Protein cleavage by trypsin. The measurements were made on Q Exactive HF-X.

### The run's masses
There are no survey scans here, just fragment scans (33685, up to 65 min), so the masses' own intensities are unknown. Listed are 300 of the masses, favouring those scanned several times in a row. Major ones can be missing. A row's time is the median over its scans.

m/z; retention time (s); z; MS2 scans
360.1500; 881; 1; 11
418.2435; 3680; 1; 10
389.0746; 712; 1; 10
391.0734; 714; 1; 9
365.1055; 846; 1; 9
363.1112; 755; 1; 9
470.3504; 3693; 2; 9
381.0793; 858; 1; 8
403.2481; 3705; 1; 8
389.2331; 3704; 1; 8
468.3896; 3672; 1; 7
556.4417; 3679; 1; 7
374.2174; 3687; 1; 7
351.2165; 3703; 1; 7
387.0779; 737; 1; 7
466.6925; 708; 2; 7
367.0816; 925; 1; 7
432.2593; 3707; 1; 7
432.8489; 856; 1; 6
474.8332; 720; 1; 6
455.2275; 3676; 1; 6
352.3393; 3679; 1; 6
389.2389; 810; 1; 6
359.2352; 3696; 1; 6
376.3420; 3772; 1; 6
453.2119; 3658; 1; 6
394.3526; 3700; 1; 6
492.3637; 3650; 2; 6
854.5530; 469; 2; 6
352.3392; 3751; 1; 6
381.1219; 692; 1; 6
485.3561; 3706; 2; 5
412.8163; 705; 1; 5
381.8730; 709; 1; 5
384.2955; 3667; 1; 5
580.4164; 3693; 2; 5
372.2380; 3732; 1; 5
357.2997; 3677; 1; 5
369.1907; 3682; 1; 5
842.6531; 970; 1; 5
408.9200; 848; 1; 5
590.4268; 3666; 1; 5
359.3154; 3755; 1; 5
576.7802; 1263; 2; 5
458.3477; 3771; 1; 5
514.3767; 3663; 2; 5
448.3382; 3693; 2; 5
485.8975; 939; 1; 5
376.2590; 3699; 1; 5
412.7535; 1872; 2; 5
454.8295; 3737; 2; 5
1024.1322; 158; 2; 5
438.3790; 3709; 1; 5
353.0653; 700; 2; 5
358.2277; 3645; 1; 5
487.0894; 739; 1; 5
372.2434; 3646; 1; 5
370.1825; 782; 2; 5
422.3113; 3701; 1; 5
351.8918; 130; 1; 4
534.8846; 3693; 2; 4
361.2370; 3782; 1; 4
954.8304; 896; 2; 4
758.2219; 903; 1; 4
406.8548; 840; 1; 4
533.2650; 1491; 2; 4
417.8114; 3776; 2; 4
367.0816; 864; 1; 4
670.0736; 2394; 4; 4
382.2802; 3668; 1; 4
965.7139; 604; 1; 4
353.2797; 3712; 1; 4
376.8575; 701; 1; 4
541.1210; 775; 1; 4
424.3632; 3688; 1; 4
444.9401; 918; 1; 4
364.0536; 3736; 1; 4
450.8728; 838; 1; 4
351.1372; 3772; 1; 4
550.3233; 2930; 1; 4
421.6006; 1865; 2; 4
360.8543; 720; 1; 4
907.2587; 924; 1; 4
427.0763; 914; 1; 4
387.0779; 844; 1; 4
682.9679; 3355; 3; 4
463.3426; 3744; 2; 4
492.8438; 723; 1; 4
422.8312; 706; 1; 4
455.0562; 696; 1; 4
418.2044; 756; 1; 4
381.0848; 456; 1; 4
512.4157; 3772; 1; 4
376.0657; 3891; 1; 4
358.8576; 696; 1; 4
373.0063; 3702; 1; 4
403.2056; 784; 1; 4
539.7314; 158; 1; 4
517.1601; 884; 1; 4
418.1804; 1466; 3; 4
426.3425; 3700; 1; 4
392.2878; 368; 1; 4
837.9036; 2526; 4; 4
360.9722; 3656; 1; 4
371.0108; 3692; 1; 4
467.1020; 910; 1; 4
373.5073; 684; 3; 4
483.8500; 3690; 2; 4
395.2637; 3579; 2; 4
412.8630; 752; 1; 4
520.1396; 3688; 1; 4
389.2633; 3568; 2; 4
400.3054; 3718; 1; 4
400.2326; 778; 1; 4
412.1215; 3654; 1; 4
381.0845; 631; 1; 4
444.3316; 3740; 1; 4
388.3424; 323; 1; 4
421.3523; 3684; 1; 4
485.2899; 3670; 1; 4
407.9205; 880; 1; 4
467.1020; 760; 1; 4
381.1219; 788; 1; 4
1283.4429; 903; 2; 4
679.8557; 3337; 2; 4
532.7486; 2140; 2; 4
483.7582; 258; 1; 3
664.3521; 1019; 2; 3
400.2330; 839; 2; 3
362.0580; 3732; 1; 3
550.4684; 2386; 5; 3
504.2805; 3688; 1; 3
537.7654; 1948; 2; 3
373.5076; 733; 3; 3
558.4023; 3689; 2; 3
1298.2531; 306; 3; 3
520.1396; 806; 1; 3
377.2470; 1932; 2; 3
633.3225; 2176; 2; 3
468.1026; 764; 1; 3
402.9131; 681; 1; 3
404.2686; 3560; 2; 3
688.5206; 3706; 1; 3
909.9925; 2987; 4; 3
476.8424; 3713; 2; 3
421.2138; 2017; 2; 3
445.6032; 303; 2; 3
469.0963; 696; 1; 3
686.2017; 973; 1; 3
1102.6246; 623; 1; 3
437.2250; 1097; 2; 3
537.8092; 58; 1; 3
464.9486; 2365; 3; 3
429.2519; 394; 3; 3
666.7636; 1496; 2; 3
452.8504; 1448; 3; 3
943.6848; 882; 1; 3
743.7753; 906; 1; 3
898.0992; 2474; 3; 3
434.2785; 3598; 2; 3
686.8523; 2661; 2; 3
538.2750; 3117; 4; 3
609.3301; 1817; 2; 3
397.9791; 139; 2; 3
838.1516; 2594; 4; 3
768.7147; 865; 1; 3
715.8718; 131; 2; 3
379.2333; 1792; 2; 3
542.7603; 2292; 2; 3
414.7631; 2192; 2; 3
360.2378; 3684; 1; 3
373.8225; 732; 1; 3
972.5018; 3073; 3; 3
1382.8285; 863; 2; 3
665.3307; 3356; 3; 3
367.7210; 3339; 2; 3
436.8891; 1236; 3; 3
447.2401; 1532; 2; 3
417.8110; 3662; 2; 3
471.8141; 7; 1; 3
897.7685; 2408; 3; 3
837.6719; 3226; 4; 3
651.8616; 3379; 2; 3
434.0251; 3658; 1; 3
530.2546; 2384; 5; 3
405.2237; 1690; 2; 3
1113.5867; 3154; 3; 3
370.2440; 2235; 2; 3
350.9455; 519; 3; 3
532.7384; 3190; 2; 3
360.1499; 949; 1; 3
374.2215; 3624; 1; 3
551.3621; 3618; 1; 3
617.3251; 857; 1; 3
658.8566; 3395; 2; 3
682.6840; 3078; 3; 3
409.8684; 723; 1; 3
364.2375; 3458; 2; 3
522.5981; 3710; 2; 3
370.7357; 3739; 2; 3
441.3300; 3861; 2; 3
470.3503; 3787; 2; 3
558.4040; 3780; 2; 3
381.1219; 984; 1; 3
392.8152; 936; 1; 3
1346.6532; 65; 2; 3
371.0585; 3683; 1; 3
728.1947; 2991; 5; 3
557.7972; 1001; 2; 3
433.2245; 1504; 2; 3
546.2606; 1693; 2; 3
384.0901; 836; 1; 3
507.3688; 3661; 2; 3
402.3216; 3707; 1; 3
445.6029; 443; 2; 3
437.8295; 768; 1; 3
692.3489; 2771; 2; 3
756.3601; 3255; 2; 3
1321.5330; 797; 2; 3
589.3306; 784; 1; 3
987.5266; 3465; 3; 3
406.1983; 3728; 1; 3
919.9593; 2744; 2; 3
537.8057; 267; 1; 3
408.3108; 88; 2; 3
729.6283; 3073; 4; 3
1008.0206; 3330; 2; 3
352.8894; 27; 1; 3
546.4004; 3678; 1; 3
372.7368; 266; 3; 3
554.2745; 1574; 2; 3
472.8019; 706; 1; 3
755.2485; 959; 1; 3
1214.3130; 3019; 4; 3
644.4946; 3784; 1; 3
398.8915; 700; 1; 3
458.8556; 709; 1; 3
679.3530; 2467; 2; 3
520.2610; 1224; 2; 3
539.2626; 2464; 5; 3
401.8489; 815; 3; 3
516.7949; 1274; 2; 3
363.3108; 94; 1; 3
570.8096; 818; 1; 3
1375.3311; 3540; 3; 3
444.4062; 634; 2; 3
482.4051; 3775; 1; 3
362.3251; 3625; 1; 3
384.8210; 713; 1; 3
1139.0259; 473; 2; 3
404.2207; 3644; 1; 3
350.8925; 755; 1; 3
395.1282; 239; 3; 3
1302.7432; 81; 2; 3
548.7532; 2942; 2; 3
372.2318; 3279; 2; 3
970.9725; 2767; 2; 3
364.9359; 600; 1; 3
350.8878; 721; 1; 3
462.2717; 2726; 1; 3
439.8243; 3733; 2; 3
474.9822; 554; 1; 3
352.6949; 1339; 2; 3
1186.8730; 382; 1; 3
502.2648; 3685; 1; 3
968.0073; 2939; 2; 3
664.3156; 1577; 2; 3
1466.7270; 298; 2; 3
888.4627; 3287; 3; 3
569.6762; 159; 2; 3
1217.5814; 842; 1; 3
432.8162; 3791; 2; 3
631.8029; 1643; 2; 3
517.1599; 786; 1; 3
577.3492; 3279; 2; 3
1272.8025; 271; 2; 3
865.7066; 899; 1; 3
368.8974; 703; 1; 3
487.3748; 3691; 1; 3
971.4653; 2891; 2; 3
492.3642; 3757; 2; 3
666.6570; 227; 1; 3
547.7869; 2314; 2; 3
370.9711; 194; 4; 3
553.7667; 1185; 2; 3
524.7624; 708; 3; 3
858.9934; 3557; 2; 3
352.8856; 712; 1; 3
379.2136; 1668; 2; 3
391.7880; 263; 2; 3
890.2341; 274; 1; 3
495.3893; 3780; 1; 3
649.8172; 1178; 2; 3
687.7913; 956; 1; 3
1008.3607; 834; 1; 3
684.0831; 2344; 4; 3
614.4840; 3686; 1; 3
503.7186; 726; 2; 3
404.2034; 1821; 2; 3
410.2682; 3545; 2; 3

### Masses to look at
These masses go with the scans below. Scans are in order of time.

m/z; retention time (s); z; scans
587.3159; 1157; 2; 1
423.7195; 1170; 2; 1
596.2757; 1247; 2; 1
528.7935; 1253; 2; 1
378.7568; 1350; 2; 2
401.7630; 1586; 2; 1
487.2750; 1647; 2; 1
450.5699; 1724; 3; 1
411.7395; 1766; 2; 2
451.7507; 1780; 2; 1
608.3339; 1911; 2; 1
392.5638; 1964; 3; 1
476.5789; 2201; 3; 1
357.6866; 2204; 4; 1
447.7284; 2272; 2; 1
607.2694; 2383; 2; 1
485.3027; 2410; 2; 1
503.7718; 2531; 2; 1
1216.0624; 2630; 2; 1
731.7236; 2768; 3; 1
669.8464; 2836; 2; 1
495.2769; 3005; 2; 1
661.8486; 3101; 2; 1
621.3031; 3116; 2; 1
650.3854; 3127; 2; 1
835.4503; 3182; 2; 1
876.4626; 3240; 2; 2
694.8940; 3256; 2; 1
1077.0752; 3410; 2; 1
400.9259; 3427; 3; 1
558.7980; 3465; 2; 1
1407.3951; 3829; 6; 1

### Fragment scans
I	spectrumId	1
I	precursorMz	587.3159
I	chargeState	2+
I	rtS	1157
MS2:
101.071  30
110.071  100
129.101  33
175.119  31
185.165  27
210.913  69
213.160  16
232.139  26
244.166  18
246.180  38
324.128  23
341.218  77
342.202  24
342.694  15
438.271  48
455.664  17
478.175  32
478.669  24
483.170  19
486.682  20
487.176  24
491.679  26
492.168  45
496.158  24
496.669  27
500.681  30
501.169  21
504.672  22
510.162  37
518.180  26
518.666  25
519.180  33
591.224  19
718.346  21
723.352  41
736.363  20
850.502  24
Ranking: {"ADHPLTTPPPK": 0.70}
What each peak is: 110.071 H immonium, 129.101 y1-H2O, 244.166 y2, 324.128 b3, 341.218 y3, 438.271 y4, 718.346 b7-H2O, 736.363 b7, 850.502 y8

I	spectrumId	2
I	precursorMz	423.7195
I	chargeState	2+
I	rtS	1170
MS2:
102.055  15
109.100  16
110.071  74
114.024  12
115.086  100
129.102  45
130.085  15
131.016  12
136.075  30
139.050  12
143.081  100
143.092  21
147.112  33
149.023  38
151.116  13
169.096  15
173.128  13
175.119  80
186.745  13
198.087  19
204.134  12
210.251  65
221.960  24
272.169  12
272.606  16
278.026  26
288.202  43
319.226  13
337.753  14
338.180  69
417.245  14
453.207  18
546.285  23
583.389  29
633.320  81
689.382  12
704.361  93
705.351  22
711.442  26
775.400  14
Ranking: {"AAASEELR": 0.99}
What each peak is: 102.055 E immonium, 115.086 a2, 143.081 b2, 175.119 y1, 288.202 y2, 417.245 y3, 546.285 y4, 633.320 y5, 704.361 y6, 775.400 y7

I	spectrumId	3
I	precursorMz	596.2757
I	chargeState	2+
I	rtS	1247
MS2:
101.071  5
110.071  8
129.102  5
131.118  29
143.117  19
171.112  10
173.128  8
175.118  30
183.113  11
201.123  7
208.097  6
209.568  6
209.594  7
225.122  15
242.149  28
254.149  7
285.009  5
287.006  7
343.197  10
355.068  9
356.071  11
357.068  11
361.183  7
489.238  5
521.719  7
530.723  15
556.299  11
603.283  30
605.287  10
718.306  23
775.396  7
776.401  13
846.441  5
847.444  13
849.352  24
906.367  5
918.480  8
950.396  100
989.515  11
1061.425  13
Ranking: {"IQTMDNQADR": 0.99}
What each peak is: 101.071 Q immonium, 175.118 y1, 225.122 b2-NH3, 242.149 b2, 343.197 b3, 361.183 y3, 489.238 y4, 530.723 y9-H2O++, 603.283 y5, 718.306 y6, 849.352 y7, 950.396 y8, 1061.425 y9-NH3

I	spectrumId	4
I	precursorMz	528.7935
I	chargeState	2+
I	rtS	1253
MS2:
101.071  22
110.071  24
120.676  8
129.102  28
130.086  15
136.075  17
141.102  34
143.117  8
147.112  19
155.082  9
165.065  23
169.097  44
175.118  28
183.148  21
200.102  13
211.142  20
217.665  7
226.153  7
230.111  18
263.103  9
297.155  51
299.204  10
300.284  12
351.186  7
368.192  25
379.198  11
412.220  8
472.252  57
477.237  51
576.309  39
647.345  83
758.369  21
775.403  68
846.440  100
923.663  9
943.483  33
Ranking: {"IPAQAVSNTR": 0.99}
What each peak is: 101.071 Q immonium, 141.102 PA-CO internal, 169.097 PA internal, 175.118 y1, 183.148 a2, 200.102 AQ internal, 211.142 b2, 297.155 PAQ internal, 368.192 PAQA internal, 379.198 y7-H2O++, 472.252 y9++, 477.237 y4, 576.309 y5, 647.345 y6, 758.369 y7-NH3, 775.403 y7, 846.440 y8, 943.483 y9

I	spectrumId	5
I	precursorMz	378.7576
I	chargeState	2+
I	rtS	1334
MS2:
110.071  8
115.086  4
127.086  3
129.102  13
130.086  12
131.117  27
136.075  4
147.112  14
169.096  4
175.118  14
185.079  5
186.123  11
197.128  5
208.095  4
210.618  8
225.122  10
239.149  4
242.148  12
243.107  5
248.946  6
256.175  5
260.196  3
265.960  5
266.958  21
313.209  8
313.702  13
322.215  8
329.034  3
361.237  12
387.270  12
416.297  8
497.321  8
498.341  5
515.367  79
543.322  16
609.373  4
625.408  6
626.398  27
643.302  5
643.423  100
Ranking: {"LAGKVLR": 0.35, "IGGIKLR": 0.25, "LVAGRLK": 0.10}
More than one peptide fits the precursor and some of the fragments.
What each peak is for the leading candidate: 175.118 y1, 186.123 GK internal, 242.148 b3, 313.702 y6-NH3++, 322.215 y6++, 387.270 y3, 498.341 y4-NH3, 515.367 y4, 626.398 y6-NH3, 643.423 y6

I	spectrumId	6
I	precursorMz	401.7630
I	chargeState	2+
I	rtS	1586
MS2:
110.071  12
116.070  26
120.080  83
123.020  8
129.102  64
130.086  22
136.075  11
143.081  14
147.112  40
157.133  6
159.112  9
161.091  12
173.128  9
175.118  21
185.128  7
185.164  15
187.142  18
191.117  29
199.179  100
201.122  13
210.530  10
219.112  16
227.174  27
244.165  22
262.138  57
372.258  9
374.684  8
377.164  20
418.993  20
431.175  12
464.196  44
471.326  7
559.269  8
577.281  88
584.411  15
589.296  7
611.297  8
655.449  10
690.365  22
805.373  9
Ranking: {"FALVKPK": 0.99}
What each peak is: 120.080 F immonium, 129.102 y1-H2O, 130.086 y1-NH3, 147.112 y1, 191.117 a2, 219.112 b2, 244.165 y2, 372.258 y3, 471.326 y4, 584.411 y5, 655.449 y6

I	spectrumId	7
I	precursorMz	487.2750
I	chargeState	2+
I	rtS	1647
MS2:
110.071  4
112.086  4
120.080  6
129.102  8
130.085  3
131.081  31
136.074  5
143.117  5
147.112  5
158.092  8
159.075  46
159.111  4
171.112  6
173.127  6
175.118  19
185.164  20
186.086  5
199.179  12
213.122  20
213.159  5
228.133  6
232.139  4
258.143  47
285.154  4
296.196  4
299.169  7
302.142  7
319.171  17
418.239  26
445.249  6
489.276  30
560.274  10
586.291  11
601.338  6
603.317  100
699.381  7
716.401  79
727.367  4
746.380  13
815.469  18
Ranking: {"SAVINAVSGR": 0.50, "SAVLNAVSGR": 0.50}
The I/L forms fit the peaks equally well.
What each peak is for the leading candidate: 112.086 R-NH3 immonium, 131.081 a2, 143.117 AV-CO internal, 158.092 y1-NH3, 159.075 b2, 171.112 AV internal, 175.118 y1, 185.164 VI-CO internal, 186.086 NA internal, 213.159 VI internal, 228.133 IN internal, 232.139 y2, 258.143 b3, 285.154 NAV internal, 299.169 INA internal, 302.142 y3-NH3, 319.171 y3, 418.239 y4, 489.276 y5, 586.291 y6-NH3, 603.317 y6, 699.381 y7-NH3, 716.401 y7, 815.469 y8

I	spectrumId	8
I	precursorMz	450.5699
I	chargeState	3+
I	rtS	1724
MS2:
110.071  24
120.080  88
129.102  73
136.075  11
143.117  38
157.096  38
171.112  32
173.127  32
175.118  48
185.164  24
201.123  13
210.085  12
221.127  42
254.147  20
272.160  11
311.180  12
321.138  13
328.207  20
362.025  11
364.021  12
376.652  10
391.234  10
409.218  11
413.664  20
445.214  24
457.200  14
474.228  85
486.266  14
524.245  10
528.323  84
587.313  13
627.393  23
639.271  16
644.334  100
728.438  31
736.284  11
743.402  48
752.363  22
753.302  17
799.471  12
Ranking: {"TFVLHQQYGTR": 0.90}
What each peak is: 110.071 H immonium, 120.080 F immonium, 136.075 Y immonium, 175.118 y1, 221.127 a2, 445.214 y7++, 752.363 y6

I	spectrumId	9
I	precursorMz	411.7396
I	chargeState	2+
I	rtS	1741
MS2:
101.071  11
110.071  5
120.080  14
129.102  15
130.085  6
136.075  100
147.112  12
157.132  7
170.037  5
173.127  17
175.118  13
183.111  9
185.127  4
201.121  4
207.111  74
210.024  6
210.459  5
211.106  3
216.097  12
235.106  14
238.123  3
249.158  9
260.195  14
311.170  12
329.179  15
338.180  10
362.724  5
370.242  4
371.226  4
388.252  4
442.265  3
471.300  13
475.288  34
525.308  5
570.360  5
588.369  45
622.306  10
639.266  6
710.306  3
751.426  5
Ranking: {"AYISQLK": 0.95}
What each peak is: 101.071 Q immonium, 129.102 y1-H2O, 130.085 y1-NH3, 136.075 Y immonium, 147.112 y1, 173.127 IS-CO internal, 183.111 IS-H2O internal, 201.121 IS internal, 207.111 a2, 216.097 SQ internal, 235.106 b2, 260.195 y2, 311.170 ISQ-H2O internal, 329.179 ISQ internal, 370.242 y3-H2O, 371.226 y3-NH3, 388.252 y3, 442.265 ISQL internal, 475.288 y4, 570.360 y5-H2O, 588.369 y5, 751.426 y6

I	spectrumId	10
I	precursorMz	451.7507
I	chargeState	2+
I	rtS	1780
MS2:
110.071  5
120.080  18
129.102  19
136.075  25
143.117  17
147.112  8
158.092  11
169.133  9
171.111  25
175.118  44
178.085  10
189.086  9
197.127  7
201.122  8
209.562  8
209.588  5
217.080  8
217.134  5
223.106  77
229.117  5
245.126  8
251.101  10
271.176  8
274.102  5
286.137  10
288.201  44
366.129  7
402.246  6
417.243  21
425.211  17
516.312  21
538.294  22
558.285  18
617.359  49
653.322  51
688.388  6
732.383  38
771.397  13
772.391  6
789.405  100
Ranking: {"LGDTVEIR": 0.99}
What each peak is: 143.117 a2, 158.092 y1-NH3, 171.111 b2, 175.118 y1, 189.086 DT-CO internal, 201.122 TV internal, 217.080 DT internal, 229.117 VE internal, 271.176 y2-NH3, 274.102 GDT internal, 286.137 b3, 288.201 y2, 417.243 y3, 516.312 y4, 617.359 y5, 732.383 y6, 771.397 y7-H2O, 789.405 y7

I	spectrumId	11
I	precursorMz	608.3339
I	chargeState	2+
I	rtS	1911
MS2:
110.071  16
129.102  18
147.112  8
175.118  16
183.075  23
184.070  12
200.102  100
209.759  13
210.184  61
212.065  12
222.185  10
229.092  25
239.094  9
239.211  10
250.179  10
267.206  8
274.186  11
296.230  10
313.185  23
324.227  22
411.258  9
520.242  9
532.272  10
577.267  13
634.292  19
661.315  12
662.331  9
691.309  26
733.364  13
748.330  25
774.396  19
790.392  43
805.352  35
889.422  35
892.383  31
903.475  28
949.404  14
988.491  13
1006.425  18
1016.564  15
Ranking: {"AQIIGAATDEVK": 0.99}
What each peak is: 129.102 y1-H2O, 147.112 y1, 183.075 b2-NH3, 200.102 b2, 313.185 b3, 662.331 y6, 733.364 y7, 790.392 y8, 903.475 y9, 1016.564 y10

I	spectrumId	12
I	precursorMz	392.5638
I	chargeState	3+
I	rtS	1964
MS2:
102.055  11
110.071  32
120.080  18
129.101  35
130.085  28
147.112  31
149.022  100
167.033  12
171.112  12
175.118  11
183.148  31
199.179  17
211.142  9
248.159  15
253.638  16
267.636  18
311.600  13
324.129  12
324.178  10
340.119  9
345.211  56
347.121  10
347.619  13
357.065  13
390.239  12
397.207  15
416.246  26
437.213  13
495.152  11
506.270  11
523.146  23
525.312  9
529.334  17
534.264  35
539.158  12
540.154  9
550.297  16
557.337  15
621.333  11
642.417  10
Ranking: {"PLADHLLAPTK": 0.90}
What each peak is: 110.071 H immonium, 129.101 y1-H2O, 130.085 y1-NH3, 147.112 y1, 183.148 a2, 211.142 b2, 248.159 y2, 267.636 b5++, 324.129 ADH internal, 324.178 b6++, 345.211 y3, 390.239 y7++, 397.207 b4, 416.246 y4, 437.213 LADH internal, 506.270 a5, 529.334 y5, 534.264 b5, 642.417 y6

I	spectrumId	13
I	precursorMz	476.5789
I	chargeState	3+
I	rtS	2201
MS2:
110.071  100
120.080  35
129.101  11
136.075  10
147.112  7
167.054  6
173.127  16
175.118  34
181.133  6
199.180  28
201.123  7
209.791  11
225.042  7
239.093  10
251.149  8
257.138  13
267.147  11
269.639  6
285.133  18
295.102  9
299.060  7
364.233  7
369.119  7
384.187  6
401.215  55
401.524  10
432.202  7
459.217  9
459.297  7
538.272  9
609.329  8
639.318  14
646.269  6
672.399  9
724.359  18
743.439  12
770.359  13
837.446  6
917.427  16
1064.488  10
Ranking: {"LLHFFMTHPER": 0.99}
What each peak is: 110.071 H immonium, 120.080 F immonium, 175.118 y1, 199.180 a2, 251.149 LH internal, 257.138 HF-CO internal, 269.639 y4++, 285.133 HF internal, 364.233 b3, 384.187 y3-NH3, 401.215 y3, 432.202 HFF internal, 459.217 y7++, 538.272 y4, 639.318 y5, 770.359 y6, 917.427 y7, 1064.488 y8

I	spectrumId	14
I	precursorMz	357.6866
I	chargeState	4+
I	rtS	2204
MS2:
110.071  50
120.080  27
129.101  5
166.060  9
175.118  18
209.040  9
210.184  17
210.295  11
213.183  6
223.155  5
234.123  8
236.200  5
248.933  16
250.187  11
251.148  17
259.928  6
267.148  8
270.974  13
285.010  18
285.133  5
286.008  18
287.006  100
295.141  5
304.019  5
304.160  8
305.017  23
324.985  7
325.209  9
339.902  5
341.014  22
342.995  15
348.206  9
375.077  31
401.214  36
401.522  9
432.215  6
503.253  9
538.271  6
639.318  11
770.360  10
The same neutral mass as scan 13, at another charge and at about the same time. The peaks in common include that scan's y1, y3, y4, y5 and y6.
Ranking: {"LLHFFMTHPER": 0.98}
What each peak is: 110.071 H immonium, 120.080 F immonium, 175.118 y1, 304.160 y2, 401.214 y3, 538.271 y4, 639.318 y5, 770.360 y6

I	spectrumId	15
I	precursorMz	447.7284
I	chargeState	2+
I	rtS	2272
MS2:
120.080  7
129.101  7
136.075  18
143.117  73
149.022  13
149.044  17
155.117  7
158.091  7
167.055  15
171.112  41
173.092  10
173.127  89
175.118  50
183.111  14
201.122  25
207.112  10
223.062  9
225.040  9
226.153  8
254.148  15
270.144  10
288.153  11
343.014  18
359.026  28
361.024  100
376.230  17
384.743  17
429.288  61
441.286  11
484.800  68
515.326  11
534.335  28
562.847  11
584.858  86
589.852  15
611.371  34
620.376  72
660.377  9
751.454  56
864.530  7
Ranking: not identified

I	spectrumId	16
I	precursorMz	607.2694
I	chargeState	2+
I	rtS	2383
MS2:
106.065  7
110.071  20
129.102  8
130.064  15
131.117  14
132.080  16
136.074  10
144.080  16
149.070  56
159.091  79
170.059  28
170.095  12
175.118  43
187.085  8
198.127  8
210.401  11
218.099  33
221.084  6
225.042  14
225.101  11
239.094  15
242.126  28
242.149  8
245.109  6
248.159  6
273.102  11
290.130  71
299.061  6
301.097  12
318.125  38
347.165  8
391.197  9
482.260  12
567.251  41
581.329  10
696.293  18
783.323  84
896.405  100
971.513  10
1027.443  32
Ranking: {"WMISEGYGDR": 0.99}
What each peak is: 136.074 Y immonium, 159.091 W immonium, 175.118 y1, 290.130 a2, 318.125 b2, 347.165 y3, 567.251 y5, 696.293 y6, 783.323 y7, 896.405 y8, 1027.443 y9

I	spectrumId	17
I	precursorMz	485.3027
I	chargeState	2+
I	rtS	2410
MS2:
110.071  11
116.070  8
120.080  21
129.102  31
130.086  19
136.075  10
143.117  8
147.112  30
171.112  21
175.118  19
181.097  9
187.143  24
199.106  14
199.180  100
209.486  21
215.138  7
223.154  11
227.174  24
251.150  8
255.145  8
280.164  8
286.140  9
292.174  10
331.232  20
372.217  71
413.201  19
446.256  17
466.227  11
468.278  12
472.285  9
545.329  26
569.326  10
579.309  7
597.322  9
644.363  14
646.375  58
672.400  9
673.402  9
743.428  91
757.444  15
Ranking: {"LLPTVDALK": 0.99}
What each peak is: 129.102 y1-H2O, 130.086 y1-NH3, 147.112 y1, 171.112 PT-CO internal, 181.097 PT-H2O internal, 199.106 PT internal, 199.180 a2, 227.174 b2, 286.140 VDA internal, 331.232 y3, 372.217 y7++, 413.201 PTVD internal, 446.256 y4, 545.329 y5, 597.322 PTVDAL internal, 646.375 y6, 743.428 y7

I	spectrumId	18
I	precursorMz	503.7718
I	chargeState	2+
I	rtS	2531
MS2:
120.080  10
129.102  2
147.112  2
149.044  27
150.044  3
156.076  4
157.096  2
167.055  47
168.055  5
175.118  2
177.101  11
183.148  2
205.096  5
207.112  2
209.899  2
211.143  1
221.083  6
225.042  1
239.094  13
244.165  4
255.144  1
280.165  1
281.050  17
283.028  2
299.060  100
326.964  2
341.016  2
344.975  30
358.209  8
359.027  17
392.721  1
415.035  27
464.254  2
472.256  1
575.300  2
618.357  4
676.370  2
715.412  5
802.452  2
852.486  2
Ranking: {"GFSPLFNPK": 0.90}
What each peak is: 120.080 F immonium, 129.102 y1-H2O, 147.112 y1, 177.101 a2, 205.096 b2, 244.165 y2, 358.209 y3, 392.721 y7-H2O++, 618.357 y5, 715.412 y6, 802.452 y7

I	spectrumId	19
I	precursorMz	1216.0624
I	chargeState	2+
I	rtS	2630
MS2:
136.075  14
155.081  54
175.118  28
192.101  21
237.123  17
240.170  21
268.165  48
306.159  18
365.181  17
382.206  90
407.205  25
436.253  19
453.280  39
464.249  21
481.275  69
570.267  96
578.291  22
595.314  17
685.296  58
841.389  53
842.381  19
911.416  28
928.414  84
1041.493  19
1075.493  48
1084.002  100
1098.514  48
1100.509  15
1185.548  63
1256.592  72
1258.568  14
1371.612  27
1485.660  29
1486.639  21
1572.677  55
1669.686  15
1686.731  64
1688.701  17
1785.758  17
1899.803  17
Ranking: {"YTPGLNVNSNDASGLSGVDYTMR": 0.99}
What each peak is: 136.075 Y immonium, 155.081 PG internal, 175.118 y1, 237.123 a2, 268.165 PGL internal, 306.159 y2, 382.206 PGLN internal, 407.205 y3, 481.275 PGLNV internal, 570.267 y4, 595.314 PGLNVN internal, 685.296 y5, 841.389 y7, 928.414 y8, 1041.493 y9, 1075.493 y21-NH3++, 1084.002 y21++, 1098.514 y10, 1185.548 y11, 1256.592 y12, 1371.612 y13, 1485.660 y14, 1572.677 y15, 1669.686 y16-NH3, 1686.731 y16

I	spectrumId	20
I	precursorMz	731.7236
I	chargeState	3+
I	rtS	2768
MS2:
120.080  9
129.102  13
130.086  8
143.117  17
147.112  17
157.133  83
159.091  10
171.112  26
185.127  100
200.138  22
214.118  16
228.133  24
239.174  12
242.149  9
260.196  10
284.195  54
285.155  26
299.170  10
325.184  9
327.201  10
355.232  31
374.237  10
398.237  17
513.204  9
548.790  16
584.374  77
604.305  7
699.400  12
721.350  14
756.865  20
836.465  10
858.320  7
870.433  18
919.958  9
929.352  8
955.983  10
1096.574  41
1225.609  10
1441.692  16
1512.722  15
Ranking: {"ALVAVNLASEEPYHDPLNIK": 0.99}
What each peak is: 129.102 y1-H2O, 130.086 y1-NH3, 143.117 VA-CO internal, 147.112 y1, 157.133 a2, 171.112 VA internal, 185.127 b2, 200.138 NL-CO internal, 214.118 VN internal, 228.133 NL internal, 260.196 y2, 284.195 b3, 285.155 AVN internal, 299.170 NLA internal, 325.184 PLN internal, 327.201 VNL internal, 355.232 b4, 374.237 y3, 398.237 AVNL internal, 513.204 PYHD internal, 548.790 y9++, 584.374 y5, 604.305 y10-H2O++, 699.400 y6, 721.350 y12++, 756.865 y13++, 836.465 y7, 870.433 y15++, 919.958 y16++, 1096.574 y9, 1225.609 y10, 1441.692 y12, 1512.722 y13

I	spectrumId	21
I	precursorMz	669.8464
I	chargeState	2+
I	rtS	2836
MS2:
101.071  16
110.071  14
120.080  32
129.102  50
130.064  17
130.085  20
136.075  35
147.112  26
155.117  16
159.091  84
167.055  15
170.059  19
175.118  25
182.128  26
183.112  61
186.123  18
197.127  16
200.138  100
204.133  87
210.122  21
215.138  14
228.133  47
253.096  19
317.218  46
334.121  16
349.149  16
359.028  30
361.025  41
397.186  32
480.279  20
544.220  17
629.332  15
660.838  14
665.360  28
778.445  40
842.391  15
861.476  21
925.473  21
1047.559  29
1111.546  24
Ranking: {"QVWM[+15.9949]LNAYLGK": 0.99}
What each peak is: 101.071 a1, 129.102 y1-H2O, 130.085 y1-NH3, 136.075 Y immonium, 147.112 y1, 159.091 W immonium, 186.123 y2-H2O, 200.138 a2, 204.133 y2, 210.122 b2-H2O, 228.133 b2, 317.218 y3, 334.121 WM[+15.9949] internal, 349.149 NAY internal, 397.186 b3-NH3, 480.279 y4, 544.220 b4-NH3, 660.838 prec-H2O++, 665.360 y6, 778.445 y7, 842.391 b7-NH3, 861.476 y8-CH4SO, 925.473 y8, 1047.559 y9-CH4SO, 1111.546 y9

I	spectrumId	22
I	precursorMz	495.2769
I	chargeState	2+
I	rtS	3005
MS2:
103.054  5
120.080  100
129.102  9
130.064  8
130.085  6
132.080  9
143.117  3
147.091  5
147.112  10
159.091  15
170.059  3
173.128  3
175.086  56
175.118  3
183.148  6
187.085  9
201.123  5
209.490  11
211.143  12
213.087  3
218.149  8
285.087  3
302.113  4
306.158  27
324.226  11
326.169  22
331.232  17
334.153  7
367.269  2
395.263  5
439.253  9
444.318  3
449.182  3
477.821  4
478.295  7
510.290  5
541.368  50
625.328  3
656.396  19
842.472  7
Ranking: {"FWDPLLAK": 0.99}
What each peak is: 120.080 F immonium, 129.102 y1-H2O, 130.085 y1-NH3, 147.112 y1, 159.091 W immonium, 183.148 PL-CO internal, 201.123 y2-NH3, 211.143 PL internal, 213.087 DP internal, 218.149 y2, 302.113 WD internal, 306.158 a2, 324.226 PLL internal, 326.169 DPL internal, 331.232 y3, 334.153 b2, 395.263 PLLA internal, 439.253 DPLL internal, 444.318 y4, 449.182 b3, 541.368 y5, 656.396 y6, 842.472 y7

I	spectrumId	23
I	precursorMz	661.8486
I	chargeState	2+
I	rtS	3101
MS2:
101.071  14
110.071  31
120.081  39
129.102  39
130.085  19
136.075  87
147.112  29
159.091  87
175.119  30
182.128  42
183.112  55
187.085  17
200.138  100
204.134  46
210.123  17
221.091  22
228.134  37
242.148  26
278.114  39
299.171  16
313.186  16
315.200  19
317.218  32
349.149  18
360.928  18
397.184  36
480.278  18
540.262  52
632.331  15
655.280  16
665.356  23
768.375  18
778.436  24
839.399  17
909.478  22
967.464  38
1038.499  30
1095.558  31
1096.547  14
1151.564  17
Relative to scan 21, this peptide measures about 16.00 Da lighter. Shared peaks include that scan's b2, y1, y2, y3, y4, y6 and y7. Shifted by that mass: that scan's y8 to 909.478, y9 to 1095.558.
Ranking: {"QVWMLNAYLGK": 0.99}
What each peak is: 101.071 a1, 129.102 y1-H2O, 130.085 y1-NH3, 136.075 Y immonium, 147.112 y1, 159.091 W immonium, 200.138 a2, 204.134 y2, 210.123 b2-H2O, 228.134 b2, 299.171 LNA internal, 317.218 y3, 349.149 NAY internal, 397.184 b3-NH3, 480.278 y4, 665.356 y6, 778.436 y7, 909.478 y8, 1095.558 y9

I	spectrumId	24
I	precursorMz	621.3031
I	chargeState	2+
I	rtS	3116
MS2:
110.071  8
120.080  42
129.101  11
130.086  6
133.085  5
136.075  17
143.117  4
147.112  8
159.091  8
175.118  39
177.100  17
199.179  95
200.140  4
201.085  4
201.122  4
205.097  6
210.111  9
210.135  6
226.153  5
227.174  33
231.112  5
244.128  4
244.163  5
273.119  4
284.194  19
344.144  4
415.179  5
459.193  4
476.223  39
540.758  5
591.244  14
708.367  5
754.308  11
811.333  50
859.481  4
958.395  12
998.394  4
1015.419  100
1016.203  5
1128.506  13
Ranking: {"LLGFGYDWDR": 0.99}
What each peak is: 120.080 F immonium, 136.075 Y immonium, 159.091 W immonium, 175.118 y1, 177.100 GF-CO internal, 199.179 a2, 205.097 GF internal, 227.174 b2, 273.119 y2-NH3, 284.194 b3, 459.193 y3-NH3, 476.223 y3, 591.244 y4, 754.308 y5, 811.333 y6, 958.395 y7, 998.394 y8-NH3, 1015.419 y8, 1128.506 y9

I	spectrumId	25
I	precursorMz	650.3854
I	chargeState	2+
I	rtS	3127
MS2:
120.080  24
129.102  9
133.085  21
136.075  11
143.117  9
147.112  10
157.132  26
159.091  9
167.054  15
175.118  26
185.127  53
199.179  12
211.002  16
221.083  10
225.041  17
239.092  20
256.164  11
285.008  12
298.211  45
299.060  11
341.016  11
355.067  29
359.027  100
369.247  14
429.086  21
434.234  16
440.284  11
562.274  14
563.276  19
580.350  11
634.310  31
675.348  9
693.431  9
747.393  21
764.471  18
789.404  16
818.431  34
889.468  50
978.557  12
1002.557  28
Ranking: {"ALLLAALAEGTTR": 0.99}
What each peak is: 157.132 a2, 175.118 y1, 185.127 b2, 256.164 LAA internal, 298.211 b3, 369.247 LLAA internal, 434.234 y4, 563.276 y5, 634.310 y6, 747.393 y7, 818.431 y8, 889.468 y9, 1002.557 y10

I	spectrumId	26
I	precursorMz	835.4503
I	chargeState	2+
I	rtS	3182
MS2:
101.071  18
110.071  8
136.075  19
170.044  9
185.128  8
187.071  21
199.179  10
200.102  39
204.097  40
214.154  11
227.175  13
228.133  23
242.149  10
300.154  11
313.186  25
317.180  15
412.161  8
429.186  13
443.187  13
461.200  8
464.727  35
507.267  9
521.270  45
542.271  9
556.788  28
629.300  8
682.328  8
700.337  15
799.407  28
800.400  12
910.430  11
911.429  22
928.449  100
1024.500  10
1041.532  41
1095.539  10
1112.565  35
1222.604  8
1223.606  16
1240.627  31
Ranking: {"QYHLSAVEIAQIINA": 0.99}
What each peak is: 101.071 a1, 110.071 H immonium, 136.075 Y immonium, 185.128 IA internal, 187.071 y2-NH3, 199.179 II-CO internal, 200.102 AQ internal, 204.097 y2, 214.154 QI-CO internal, 227.175 II internal, 228.133 IN internal, 242.149 QI internal, 300.154 y3-NH3, 313.186 IAQ internal, 317.180 y3, 412.161 b3-NH3, 429.186 b3, 464.727 b8++, 521.270 b9++, 542.271 b4, 556.788 b10++, 629.300 b5, 682.328 b6-H2O, 700.337 b6, 799.407 b7, 910.430 b8-H2O, 911.429 b8-NH3, 928.449 b8, 1024.500 b9-NH3, 1041.532 b9, 1095.539 b10-NH3, 1112.565 b10, 1223.606 b11-NH3, 1240.627 b11

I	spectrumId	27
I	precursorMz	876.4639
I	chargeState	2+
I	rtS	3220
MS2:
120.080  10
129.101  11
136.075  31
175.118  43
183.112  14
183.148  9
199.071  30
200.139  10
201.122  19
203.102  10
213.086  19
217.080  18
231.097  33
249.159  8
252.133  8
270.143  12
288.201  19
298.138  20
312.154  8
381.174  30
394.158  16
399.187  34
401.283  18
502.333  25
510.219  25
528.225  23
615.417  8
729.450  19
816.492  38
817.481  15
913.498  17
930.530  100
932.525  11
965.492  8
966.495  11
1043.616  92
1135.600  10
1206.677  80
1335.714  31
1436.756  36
Ranking: {"DSITEYLNSNITLLR": 0.99}
What each peak is: 136.075 Y immonium, 175.118 y1, 183.112 SI-H2O internal, 201.122 SI internal, 203.102 TE-CO internal, 213.086 TE-H2O internal, 231.097 TE internal, 288.201 y2, 298.138 b3-H2O, 394.158 TEY internal, 399.187 b4-H2O, 401.283 y3, 502.333 y4, 528.225 b5-H2O, 615.417 y5, 729.450 y6, 816.492 y7, 913.498 y8-NH3, 930.530 y8, 1043.616 y9, 1206.677 y10, 1335.714 y11, 1436.756 y12

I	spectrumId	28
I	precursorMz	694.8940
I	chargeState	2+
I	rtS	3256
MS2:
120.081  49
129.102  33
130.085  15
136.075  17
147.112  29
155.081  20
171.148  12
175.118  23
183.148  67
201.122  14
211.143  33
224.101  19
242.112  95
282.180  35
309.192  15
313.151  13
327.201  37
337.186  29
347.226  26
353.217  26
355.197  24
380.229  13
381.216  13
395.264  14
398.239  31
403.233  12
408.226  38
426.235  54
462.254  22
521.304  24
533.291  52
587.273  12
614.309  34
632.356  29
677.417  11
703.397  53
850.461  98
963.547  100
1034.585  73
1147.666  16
Ranking: {"SGPLALFAVADTVK": 0.99}
What each peak is: 120.081 F immonium, 129.102 y1-H2O, 130.085 y1-NH3, 147.112 y1, 155.081 GP internal, 183.148 PL-CO internal, 201.122 TV internal, 211.143 PL internal, 224.101 b3-H2O, 242.112 b3, 282.180 PLA internal, 327.201 a4, 337.186 b4-H2O, 347.226 y3, 355.197 b4, 395.264 PLAL internal, 398.239 a5, 403.233 ALFA internal, 408.226 b5-H2O, 426.235 b5, 462.254 y4, 521.304 b6-H2O, 533.291 y5, 632.356 y6, 703.397 y7, 850.461 y8, 963.547 y9, 1034.585 y10, 1147.666 y11

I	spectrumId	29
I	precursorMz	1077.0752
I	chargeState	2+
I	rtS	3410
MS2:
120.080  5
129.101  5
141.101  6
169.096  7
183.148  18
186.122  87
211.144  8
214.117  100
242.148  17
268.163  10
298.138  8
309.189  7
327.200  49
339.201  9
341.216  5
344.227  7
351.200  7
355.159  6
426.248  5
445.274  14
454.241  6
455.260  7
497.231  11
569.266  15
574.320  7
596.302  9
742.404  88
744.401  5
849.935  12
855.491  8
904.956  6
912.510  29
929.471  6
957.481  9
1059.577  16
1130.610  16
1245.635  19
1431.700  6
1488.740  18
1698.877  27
Ranking: {"NVLQPIGWDAFGLPAEGAAVK": 0.99}
What each peak is: 120.080 F immonium, 129.101 y1-H2O, 141.101 PA-CO internal, 169.096 PA internal, 183.148 PI-CO internal, 186.122 a2, 211.144 PI internal, 214.117 b2, 242.148 LQ internal, 268.163 PIG internal, 298.138 PAE internal, 309.189 b3-H2O, 327.200 b3, 339.201 LQP internal, 341.216 VLQ internal, 355.159 PAEG internal, 445.274 y5, 454.241 PIGW internal, 455.260 b4, 497.231 PAEGAA internal, 569.266 PIGWD internal, 574.320 y6, 742.404 y8, 849.935 y17++, 855.491 y9, 904.956 y18-H2O++, 912.510 y10, 1059.577 y11, 1130.610 y12, 1245.635 y13, 1431.700 y14, 1488.740 y15, 1698.877 y17

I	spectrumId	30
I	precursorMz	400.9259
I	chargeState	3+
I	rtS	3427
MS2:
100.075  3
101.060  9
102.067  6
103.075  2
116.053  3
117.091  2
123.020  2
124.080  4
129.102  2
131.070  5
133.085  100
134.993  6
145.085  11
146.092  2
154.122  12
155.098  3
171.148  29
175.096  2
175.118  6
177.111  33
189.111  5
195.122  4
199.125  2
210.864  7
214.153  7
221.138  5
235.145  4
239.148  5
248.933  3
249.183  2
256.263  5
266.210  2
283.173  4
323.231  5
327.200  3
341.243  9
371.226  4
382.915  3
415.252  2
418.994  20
Ranking: none found

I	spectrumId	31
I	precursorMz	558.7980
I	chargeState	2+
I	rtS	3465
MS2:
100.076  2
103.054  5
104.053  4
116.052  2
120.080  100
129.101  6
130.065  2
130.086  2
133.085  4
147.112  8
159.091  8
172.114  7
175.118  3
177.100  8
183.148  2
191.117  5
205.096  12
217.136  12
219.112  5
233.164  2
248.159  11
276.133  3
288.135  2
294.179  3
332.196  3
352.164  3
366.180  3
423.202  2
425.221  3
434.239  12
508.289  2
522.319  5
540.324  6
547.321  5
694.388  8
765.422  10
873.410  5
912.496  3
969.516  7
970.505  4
Ranking: {"FGFAFLWTK": 0.99}
What each peak is: 120.080 F immonium, 129.101 y1-H2O, 130.086 y1-NH3, 147.112 y1, 159.091 W immonium, 177.100 a2, 191.117 FA-CO internal, 205.096 b2, 219.112 FA internal, 248.159 y2, 276.133 GFA internal, 288.135 WT internal, 332.196 AFL internal, 352.164 b3, 366.180 FAF internal, 423.202 b4, 434.239 y3, 547.321 y4, 694.388 y5, 765.422 y6, 912.496 y7, 969.516 y8

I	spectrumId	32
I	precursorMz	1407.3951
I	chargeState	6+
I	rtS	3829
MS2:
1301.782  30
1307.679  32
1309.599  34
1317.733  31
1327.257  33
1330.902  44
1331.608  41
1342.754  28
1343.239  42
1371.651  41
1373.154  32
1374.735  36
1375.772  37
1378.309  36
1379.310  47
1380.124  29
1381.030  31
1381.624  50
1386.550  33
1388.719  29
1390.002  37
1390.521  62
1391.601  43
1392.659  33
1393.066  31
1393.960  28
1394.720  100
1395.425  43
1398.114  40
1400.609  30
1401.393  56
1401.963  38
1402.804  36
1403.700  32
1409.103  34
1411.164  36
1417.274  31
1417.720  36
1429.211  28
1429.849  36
Ranking: none found

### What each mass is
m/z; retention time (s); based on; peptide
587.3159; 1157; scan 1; ADHPLTTPPPK (uncertain)
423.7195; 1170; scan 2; AAASEELR
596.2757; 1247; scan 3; IQTMDNQADR
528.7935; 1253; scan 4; IPAQAVSNTR
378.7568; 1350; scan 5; LAGKVLR (only a guess)
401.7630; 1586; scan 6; FALVKPK
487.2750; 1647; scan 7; SAVINAVSGR (I or L uncertain)
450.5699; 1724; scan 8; TFVLHQQYGTR
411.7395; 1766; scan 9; AYISQLK
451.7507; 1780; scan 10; LGDTVEIR
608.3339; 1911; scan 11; AQIIGAATDEVK
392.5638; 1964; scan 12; PLADHLLAPTK
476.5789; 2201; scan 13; LLHFFMTHPER
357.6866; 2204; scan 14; LLHFFMTHPER
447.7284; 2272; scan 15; unassigned
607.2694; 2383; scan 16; WMISEGYGDR
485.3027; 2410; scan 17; LLPTVDALK
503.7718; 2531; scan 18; GFSPLFNPK
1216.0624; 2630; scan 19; YTPGLNVNSNDASGLSGVDYTMR
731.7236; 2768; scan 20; ALVAVNLASEEPYHDPLNIK
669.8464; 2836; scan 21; QVWM[+15.9949]LNAYLGK
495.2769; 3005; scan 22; FWDPLLAK
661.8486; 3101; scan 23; QVWMLNAYLGK
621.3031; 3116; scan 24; LLGFGYDWDR
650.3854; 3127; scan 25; ALLLAALAEGTTR
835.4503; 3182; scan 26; QYHLSAVEIAQIINA
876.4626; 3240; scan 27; DSITEYLNSNITLLR
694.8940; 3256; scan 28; SGPLALFAVADTVK
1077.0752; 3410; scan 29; NVLQPIGWDAFGLPAEGAAVK
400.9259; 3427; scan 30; unassigned
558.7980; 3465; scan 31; FGFAFLWTK
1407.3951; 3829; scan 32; unassigned